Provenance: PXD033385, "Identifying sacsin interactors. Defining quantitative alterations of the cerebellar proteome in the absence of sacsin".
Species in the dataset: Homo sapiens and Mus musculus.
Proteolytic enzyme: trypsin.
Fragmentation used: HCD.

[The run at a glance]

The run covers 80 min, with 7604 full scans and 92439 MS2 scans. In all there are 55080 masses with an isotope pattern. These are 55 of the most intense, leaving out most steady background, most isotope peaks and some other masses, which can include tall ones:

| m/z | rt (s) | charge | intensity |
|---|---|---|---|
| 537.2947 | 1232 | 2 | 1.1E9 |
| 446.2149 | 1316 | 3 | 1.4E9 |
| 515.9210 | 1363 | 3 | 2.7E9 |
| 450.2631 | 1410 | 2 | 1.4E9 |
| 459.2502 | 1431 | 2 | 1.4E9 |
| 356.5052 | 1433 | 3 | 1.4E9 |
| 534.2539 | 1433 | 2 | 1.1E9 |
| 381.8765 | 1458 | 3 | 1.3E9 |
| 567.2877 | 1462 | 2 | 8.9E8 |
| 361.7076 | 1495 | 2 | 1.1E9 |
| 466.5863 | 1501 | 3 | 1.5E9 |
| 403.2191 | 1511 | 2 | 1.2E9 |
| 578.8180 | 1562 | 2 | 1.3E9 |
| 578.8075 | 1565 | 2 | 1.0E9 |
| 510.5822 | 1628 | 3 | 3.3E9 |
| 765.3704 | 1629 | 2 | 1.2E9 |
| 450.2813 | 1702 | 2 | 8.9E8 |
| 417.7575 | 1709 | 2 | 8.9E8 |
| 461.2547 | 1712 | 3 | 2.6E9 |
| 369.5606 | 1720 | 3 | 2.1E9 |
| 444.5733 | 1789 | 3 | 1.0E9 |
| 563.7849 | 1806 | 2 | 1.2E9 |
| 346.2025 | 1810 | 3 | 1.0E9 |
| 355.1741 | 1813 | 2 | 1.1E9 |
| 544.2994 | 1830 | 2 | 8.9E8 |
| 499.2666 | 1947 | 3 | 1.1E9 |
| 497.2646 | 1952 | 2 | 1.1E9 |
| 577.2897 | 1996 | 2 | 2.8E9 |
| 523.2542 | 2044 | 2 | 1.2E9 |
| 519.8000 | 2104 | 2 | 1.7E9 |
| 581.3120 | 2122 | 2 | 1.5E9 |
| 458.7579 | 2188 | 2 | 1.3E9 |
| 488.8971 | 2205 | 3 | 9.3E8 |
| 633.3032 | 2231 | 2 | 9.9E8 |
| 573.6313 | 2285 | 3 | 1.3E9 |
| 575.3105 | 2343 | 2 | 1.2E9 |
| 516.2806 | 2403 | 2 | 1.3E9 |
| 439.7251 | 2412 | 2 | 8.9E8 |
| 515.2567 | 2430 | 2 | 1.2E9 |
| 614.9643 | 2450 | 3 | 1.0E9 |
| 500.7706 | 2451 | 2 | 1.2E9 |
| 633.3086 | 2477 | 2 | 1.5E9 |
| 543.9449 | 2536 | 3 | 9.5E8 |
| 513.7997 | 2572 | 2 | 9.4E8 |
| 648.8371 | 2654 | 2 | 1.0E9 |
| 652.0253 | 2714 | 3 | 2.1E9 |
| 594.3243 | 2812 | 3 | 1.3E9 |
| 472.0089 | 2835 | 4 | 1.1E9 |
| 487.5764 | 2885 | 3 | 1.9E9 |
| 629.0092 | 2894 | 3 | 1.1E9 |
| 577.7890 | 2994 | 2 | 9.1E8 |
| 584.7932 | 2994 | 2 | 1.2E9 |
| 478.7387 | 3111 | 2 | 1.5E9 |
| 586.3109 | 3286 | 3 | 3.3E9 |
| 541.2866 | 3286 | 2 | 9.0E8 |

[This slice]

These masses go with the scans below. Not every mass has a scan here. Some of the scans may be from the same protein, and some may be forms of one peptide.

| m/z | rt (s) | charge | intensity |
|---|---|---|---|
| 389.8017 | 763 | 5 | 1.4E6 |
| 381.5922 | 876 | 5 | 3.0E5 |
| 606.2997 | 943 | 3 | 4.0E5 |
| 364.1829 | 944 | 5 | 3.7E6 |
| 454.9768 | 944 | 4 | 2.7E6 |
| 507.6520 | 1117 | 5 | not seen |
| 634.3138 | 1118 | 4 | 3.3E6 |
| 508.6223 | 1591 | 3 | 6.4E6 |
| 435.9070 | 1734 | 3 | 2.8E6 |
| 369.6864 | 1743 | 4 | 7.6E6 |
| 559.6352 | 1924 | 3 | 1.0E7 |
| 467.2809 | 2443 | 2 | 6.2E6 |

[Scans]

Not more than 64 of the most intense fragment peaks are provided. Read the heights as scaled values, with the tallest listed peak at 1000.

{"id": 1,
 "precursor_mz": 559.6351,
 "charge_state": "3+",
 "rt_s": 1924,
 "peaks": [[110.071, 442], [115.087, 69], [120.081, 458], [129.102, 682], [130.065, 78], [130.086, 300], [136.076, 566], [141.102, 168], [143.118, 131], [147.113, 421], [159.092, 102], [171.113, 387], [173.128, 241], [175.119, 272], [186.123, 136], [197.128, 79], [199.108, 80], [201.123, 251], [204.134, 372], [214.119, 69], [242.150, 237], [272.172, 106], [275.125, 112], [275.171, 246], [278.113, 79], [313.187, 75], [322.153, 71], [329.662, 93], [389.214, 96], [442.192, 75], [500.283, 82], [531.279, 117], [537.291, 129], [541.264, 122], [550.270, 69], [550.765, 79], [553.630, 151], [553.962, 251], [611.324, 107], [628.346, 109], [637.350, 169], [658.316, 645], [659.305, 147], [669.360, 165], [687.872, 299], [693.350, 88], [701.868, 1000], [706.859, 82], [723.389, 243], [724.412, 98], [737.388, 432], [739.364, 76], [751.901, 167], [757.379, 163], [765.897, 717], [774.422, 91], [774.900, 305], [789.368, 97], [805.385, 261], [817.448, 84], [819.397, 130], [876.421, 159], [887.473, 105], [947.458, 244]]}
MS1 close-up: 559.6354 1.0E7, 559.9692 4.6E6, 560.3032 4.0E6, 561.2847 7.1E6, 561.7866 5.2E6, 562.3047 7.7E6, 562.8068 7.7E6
Fragment ions:
y1	147.113
y2	204.134
y3	275.171
b10++	537.291
b12++	637.350
b13++	701.868
b14++	737.388
b15++	765.897
y1-H2O	129.102
y1-NH3	130.086
y2-H2O	186.123
y15-H2O++	751.901
b12-H2O++	628.346
b13-NH3++	693.350
b15-NH3++	757.379
parent-H2O+++	553.630
parent-NH3+++	553.962
Peptide call: RSALSSSLRDLSEAGK, probability 90%
Probably co-isolated: VAAAFPGDVDR (2+), giving b2 171.113, y1 175.119, b3 242.150, b4 313.187, y3 389.214, y6 658.316, y7 805.385, y8 876.421, y9 947.458

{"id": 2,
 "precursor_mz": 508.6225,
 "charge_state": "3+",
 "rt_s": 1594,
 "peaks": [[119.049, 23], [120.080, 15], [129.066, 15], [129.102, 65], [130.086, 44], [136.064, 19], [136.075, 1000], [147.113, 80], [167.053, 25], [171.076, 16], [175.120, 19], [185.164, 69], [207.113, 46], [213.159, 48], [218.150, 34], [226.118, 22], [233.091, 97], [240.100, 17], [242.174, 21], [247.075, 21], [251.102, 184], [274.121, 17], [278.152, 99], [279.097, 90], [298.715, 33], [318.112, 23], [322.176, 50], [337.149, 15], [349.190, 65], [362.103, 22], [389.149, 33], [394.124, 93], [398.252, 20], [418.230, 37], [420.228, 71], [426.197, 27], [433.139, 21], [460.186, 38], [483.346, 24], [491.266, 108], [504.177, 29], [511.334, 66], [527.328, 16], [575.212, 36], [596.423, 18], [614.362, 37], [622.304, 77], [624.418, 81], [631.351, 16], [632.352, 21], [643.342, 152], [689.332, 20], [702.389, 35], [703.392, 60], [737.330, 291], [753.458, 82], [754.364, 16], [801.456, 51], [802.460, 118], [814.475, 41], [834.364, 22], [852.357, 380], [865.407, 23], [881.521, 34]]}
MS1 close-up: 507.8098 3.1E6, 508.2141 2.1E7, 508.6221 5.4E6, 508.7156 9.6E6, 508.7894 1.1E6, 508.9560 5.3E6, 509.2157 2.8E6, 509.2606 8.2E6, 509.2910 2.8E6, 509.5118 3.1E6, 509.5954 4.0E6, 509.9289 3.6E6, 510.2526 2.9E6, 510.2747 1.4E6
Fragment ions:
y1	147.113
y2	218.150
y4	418.230
y6	643.342
y6++	322.176
b3	398.252
b4	511.334
b5	624.418
b6	753.458
b7	881.521
y1-H2O	129.102
y1-NH3	130.086
a5	596.423
Peptide call: LRQLLEQPQAEAK, probability 99%
Probably co-isolated: YDDMAAAMK (2+), giving y2 278.152, b2 279.097, y3 349.190, b3 394.124, y4 420.228, y5 491.266, y6 622.304, y7 737.330, y8 852.357

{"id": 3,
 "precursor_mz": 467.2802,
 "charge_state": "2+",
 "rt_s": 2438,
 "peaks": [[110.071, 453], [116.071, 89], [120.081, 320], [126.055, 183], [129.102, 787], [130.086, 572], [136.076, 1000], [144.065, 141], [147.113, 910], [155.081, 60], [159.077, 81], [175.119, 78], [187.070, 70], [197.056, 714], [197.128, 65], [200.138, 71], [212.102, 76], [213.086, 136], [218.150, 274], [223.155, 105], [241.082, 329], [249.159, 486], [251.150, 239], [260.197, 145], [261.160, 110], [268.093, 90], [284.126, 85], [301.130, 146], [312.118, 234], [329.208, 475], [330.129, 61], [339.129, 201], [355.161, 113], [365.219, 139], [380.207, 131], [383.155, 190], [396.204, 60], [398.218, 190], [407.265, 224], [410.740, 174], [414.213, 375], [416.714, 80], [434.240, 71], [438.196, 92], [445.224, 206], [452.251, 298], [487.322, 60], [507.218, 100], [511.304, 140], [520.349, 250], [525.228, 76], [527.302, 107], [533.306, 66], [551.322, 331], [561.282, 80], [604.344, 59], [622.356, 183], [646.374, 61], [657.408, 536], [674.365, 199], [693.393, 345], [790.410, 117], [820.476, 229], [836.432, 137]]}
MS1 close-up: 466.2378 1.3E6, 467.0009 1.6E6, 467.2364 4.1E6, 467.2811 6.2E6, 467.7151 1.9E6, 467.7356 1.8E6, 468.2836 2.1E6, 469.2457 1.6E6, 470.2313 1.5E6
Fragment ions:
y1	147.113
y2	260.197
y3	407.265
y4	520.349
y5	657.408
y5++	329.208
y6	820.476
y6++	410.740
b3	414.213
b4	527.302
b5	674.365
y1-H2O	129.102
y1-NH3	130.086
b3-H2O	396.204
a2	249.159
a5	646.374
HL-CO internal	223.155
HL internal	251.150
LF internal	261.160
YH internal	301.130
HLF internal	398.218
HLFL internal	511.304
YHLF internal	561.282
immonium H	110.071
immonium F	120.081
immonium Y	136.076
Peptide call: LYHLFLK, probability 99%

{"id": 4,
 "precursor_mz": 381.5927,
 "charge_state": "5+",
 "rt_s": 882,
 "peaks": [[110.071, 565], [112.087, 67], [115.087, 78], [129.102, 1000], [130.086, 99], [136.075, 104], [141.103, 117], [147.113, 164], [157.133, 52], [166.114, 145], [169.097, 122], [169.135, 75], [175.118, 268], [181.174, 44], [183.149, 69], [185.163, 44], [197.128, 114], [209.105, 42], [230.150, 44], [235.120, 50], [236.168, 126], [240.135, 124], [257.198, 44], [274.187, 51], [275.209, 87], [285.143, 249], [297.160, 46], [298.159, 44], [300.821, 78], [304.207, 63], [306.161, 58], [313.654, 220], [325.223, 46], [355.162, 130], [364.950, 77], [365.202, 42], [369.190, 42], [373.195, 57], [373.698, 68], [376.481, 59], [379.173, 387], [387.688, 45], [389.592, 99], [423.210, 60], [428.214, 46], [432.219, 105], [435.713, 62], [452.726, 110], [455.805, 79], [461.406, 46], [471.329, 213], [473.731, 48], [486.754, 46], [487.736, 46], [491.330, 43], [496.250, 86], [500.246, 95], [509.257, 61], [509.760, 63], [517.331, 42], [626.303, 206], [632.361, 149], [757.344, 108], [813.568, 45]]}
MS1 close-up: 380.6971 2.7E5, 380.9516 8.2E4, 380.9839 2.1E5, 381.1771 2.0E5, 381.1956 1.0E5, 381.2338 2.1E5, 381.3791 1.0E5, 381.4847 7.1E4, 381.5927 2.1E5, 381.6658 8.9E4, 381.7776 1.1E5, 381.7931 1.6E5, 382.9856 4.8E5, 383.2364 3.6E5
Fragment ions:
y1	175.118
y3	432.219
y4++	285.143
y5	626.303
y5++	313.654
y6	757.344
y6++	379.173
y7++	435.713
b2-NH3	240.135
b4-NH3	500.246
b6-NH3++	387.688
b7-NH3++	423.210
b8-NH3++	473.731
immonium H	110.071
immonium R-NH3	112.087
immonium Y	136.075
Peptide call: QKYPHHATAIMGHQER, probability 90%

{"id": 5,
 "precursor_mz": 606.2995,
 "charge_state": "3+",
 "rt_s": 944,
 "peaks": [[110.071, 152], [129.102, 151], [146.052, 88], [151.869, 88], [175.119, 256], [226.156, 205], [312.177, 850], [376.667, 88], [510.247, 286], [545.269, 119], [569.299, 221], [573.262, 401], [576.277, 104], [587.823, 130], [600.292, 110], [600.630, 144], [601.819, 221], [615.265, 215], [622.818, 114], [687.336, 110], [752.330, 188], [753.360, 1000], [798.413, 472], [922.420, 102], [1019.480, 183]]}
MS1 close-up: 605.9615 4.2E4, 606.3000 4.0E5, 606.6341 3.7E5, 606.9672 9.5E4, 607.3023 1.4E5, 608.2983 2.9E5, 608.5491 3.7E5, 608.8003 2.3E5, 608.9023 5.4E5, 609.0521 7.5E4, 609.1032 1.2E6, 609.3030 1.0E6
Fragment ions:
y1	175.119
y2	312.177
y5	615.265
y6	752.330
y6++	376.667
y8	922.420
y9	1019.480
y9++	510.247
y11++	622.818
y12++	687.336
b5	573.262
b7	798.413
b11++	601.819
b14++	753.360
a5	545.269
parent-H2O+++	600.292
parent-NH3+++	600.630
PK internal	226.156
immonium H	110.071
Peptide call: ARDTEPKPGLHGMDHR, probability 99%

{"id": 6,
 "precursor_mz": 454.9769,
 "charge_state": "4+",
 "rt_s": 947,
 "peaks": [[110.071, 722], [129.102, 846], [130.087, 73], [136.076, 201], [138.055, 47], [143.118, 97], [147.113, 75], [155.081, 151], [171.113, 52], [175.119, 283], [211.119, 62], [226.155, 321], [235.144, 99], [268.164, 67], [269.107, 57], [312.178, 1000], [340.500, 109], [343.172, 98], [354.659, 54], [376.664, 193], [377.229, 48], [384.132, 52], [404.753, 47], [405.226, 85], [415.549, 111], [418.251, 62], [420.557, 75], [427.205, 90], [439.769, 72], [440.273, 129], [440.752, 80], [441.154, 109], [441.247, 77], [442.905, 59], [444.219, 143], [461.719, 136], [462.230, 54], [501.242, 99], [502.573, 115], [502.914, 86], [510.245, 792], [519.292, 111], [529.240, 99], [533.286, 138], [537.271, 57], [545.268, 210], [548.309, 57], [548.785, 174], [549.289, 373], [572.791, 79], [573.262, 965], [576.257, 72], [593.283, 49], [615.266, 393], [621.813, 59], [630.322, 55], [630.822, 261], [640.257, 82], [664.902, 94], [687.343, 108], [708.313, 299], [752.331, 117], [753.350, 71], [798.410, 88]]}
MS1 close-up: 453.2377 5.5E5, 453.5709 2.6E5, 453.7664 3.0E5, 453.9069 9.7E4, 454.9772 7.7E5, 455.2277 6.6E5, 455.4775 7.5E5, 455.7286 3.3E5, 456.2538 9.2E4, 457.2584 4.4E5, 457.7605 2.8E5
The same neutral mass as scan 5, at another charge and at about the same time. Shared peaks include scan 5's b7, y1, y2, y5, y6, y6++, y9++ and y12++.
Fragment ions:
y1	175.119
y2	312.178
y3	427.205
y5	615.266
y6	752.331
y6++	376.664
y8++	461.719
y9++	510.245
y9+++	340.500
y11+++	415.549
y12++	687.343
b3	343.172
b4	444.219
b5	573.262
b7	798.410
b10++	533.286
b12++	630.322
b12+++	420.557
b14+++	502.573
y9-H2O++	501.242
b2-NH3	211.119
b12-NH3++	621.813
a5	545.268
GL-CO internal	143.118
PG internal	155.081
GL internal	171.113
PK internal	226.155
PGL internal	268.164
MDH internal	384.132
PGLH internal	405.226
HGMD internal	441.154
PGLHGM internal	593.283
immonium H	110.071
Peptide call: ARDTEPKPGLHGMDHR, probability 99%

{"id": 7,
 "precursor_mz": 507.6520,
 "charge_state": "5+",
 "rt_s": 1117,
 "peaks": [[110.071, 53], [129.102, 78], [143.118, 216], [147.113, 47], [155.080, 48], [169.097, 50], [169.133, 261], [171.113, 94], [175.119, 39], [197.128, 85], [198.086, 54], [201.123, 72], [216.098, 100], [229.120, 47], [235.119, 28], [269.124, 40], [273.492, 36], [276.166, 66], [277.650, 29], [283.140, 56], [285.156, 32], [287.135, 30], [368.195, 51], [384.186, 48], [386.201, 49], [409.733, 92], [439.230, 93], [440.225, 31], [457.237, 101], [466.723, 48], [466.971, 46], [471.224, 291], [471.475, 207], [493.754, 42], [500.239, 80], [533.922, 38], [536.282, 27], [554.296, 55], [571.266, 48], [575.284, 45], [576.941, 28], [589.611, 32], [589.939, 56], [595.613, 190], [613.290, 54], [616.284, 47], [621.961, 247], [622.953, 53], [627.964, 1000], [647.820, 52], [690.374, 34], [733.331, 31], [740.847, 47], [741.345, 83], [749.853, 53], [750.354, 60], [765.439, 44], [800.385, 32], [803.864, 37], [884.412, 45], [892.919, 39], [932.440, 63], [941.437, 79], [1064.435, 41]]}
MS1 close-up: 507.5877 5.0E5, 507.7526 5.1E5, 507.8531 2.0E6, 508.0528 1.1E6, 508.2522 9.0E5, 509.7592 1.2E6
Fragment ions:
y1	175.119
y2	276.166
y6++	409.733
y6+++	273.492
y9++	575.284
y12++	749.853
y12+++	500.239
y13++	800.385
y13+++	533.922
y15++	892.919
y15+++	595.613
y16++	941.437
y16+++	627.964
b2	171.113
b3	285.156
b4	386.201
b5	457.237
b6	554.296
y12-H2O++	740.847
y12-NH3++	741.345
y15-NH3++	884.412
y16-H2O++	932.440
b4-H2O	368.195
b5-H2O	439.230
b6-H2O	536.282
a2	143.118
PG internal	155.080
AP internal	169.097
PV-CO internal	169.133
PV internal	197.128
NT-H2O internal	198.086
NT internal	216.098
PH internal	235.119
NTA-H2O internal	269.124
PGQ internal	283.140
NTA internal	287.135
NTAP internal	384.186
immonium H	110.071
y12++ M+1	750.354
Peptide call: AVNTAPVPGQTPHDESDRRTETR, probability 99%

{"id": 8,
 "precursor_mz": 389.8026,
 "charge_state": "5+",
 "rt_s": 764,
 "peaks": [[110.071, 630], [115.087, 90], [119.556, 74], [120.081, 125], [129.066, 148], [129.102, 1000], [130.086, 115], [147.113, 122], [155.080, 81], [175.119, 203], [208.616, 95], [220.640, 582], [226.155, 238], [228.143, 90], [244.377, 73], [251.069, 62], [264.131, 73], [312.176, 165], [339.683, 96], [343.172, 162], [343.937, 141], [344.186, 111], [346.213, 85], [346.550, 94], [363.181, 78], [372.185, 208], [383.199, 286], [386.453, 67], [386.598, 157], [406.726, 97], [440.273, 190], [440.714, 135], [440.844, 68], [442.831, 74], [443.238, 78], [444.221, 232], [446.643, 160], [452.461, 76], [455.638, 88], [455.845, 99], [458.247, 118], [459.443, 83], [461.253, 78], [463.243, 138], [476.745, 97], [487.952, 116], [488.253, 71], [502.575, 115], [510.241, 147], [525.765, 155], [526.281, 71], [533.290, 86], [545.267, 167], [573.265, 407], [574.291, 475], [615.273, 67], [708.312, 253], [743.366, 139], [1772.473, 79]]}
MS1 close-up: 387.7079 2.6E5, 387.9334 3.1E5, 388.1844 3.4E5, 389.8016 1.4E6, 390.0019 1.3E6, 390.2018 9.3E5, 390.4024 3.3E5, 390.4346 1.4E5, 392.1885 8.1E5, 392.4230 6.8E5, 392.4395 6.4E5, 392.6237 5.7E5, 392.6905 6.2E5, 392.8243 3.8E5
Against scan 6, the neutral mass is about 128.10 Da heavier. Recurring here: scan 6's b3, b4, b5, b10++ and b14+++. Moved by the same mass, divided by the ion's charge: that scan's y2 to 440.273 (y3 here), y5 to 743.366 (y6 here), y6++ to 440.714 (y7++ here), y8++ to 525.765 (y9++ here), y9++ to 574.291 (y10++ here).
Fragment ions:
y1	147.113
y3	440.273
y3++	220.640
y6	743.366
y6++	372.185
y7++	440.714
y9++	525.765
y10++	574.291
y10+++	383.199
y12+++	458.247
b2	228.143
b3	343.172
b4	444.221
b5	573.265
b9++	476.745
b10++	533.290
b14+++	502.575
y1-H2O	129.102
y1-NH3	130.086
y6-H2O++	363.181
y8-H2O++	488.253
a5	545.267
PG internal	155.080
PK internal	226.155
immonium H	110.071
Peptide call: ARDTEPKPGLHGMDHRK, probability 99%

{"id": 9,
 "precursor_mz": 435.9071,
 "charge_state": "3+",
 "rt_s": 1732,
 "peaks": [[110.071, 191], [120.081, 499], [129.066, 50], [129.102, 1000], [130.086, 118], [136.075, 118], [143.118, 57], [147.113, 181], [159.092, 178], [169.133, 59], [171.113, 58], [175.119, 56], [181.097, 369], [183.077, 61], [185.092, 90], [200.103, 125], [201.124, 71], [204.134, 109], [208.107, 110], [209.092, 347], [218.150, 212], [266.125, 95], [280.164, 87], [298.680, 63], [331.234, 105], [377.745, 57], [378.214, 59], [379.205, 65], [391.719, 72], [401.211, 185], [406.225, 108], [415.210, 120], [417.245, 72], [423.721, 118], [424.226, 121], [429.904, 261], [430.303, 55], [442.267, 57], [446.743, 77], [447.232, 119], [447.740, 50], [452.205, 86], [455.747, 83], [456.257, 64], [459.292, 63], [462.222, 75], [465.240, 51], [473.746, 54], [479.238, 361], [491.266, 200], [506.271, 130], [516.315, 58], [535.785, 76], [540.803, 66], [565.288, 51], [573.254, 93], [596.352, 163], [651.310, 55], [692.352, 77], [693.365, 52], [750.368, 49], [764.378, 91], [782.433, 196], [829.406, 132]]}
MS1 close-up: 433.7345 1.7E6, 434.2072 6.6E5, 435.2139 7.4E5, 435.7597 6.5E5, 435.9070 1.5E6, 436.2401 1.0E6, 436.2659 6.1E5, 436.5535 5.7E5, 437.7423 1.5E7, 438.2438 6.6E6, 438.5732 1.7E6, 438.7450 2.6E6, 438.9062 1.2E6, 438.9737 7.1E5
Fragment ions:
y2	218.150
y3	331.234
y4	459.292
y5	596.352
y5++	298.680
y6	782.433
y6++	391.719
y7++	455.747
y8++	491.266
y9++	540.803
y2-NH3	201.124
y4-NH3	442.267
y7-NH3++	447.232
b2-H2O	208.107
b2-NH3	209.092
b4-H2O	378.214
b5-H2O	506.271
b6-H2O	692.352
b7-H2O	829.406
b7-H2O++	415.210
b8-H2O++	479.238
b9-H2O++	535.785
parent-H2O+++	429.904
VA-CO internal	143.118
VA internal	171.113
AQ internal	200.103
HQ internal	266.125
QWH internal	452.205
WHQL internal	565.288
immonium H	110.071
immonium W	159.092
Peptide call: QPVAQWHQLKA, probability 99%

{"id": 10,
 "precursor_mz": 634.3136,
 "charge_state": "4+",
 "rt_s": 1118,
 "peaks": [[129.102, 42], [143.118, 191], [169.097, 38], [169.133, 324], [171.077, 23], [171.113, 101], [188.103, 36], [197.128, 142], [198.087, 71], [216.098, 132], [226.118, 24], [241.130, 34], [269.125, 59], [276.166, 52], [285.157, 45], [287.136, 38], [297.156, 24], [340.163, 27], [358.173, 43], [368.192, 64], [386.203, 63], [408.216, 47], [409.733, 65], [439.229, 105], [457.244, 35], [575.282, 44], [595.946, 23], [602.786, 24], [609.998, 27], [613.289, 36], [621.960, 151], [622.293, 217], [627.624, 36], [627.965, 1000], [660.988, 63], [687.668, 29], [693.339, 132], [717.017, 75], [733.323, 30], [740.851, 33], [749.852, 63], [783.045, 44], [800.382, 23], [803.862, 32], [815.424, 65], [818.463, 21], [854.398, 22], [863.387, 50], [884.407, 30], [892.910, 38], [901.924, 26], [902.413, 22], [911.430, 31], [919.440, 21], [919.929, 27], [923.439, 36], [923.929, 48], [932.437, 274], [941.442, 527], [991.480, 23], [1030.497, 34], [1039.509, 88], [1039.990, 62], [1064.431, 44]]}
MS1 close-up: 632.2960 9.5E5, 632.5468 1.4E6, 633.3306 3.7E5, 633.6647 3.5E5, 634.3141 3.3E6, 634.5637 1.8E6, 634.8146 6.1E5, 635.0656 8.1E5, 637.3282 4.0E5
The same neutral mass as scan 7, in a different charge state and at about the same time. The peaks in common include scan 7's y2, y6++, y9++, y12++, y13++, y15++, y16++ and y16+++.
Fragment ions:
y2	276.166
y6	818.463
y6++	409.733
y9++	575.282
y12++	749.852
y13++	800.382
y15++	892.910
y16++	941.442
y16+++	627.965
y17+++	660.988
y18++	1039.509
y19+++	717.017
b2	171.113
b3	285.157
b4	386.203
b5	457.244
b14++	693.339
y12-H2O++	740.851
y15-NH3++	884.407
y16-H2O++	932.437
y18-H2O++	1030.497
b4-H2O	368.192
b5-H2O	439.229
a2	143.118
AP internal	169.097
PV-CO internal	169.133
NT-CO internal	188.103
PV internal	197.128
NT-H2O internal	198.087
NT internal	216.098
NTA-H2O internal	269.125
NTA internal	287.136
Peptide call: AVNTAPVPGQTPHDESDRRTETR, probability 99%

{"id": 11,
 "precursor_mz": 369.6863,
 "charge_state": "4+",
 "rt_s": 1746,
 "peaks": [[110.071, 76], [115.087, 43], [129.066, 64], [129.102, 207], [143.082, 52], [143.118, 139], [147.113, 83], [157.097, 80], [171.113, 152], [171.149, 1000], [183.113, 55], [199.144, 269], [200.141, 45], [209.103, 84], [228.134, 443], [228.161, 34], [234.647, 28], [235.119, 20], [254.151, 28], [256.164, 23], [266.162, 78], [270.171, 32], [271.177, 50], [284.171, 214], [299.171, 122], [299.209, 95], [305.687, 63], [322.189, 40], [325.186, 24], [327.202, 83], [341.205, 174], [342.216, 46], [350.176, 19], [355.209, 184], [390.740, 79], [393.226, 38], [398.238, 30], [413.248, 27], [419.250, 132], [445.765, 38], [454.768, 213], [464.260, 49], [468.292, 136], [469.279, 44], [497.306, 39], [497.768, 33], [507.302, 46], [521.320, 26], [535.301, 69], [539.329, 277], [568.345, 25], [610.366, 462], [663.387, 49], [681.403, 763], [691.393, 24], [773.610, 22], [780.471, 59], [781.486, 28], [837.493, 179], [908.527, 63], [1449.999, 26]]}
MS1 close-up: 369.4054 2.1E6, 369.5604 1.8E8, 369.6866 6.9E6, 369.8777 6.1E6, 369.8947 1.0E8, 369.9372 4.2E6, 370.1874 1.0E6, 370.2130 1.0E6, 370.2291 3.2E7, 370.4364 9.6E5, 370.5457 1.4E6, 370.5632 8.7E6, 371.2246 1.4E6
Fragment ions:
y1	147.113
y2	284.171
y3	355.209
y4	468.292
y4++	234.647
y5	539.329
y5++	270.171
y1-H2O	129.102
y2-H2O	266.162
immonium H	110.071
Peptide call: SGGAAQDYWALAHK with an M+1 precursor, probability 80%; or none of these, probability 20%

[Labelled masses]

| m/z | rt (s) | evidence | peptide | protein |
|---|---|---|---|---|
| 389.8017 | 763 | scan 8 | ARDTEPKPGLHGMDHRK | Iqsec1 |
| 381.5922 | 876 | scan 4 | QKYPHHATAIMGHQER | Skt |
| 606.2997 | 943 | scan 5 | ARDTEPKPGLHGMDHR | Iqsec1 |
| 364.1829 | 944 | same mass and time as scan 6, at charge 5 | ARDTEPKPGLHGMDHR | Iqsec1 |
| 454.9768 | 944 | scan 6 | ARDTEPKPGLHGMDHR | Iqsec1 |
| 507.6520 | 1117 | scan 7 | AVNTAPVPGQTPHDESDRRTETR | Syt7 |
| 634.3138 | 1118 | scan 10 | AVNTAPVPGQTPHDESDRRTETR | Syt7 |
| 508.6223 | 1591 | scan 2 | LRQLLEQPQAEAK | Dmd |
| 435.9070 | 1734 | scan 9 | QPVAQWHQLKA | Syt7 |
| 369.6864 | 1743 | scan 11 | SGGAAQDYWALAHK with an M+1 precursor (uncertain) | Iqsec1, if the peptide is right |
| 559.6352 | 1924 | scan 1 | RSALSSSLRDLSEAGK | Iqsec1 |
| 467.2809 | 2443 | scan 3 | LYHLFLK | Suclg2 |

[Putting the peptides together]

- Scans 1, 5, 6 and 8: 3 peptides of IQ motif and SEC7 domain-containing protein 1 (Iqsec1, Q8R0S2). These scans cover residues 274-290 and 917-932 of its 961 residues. Scan 11 may belong here too.
- Scans 7, 9 and 10: 2 peptides of Synaptotagmin-7 (Syt7, Q9R0N7). These scans cover residues 79-101 and 393-403 of its 403 residues.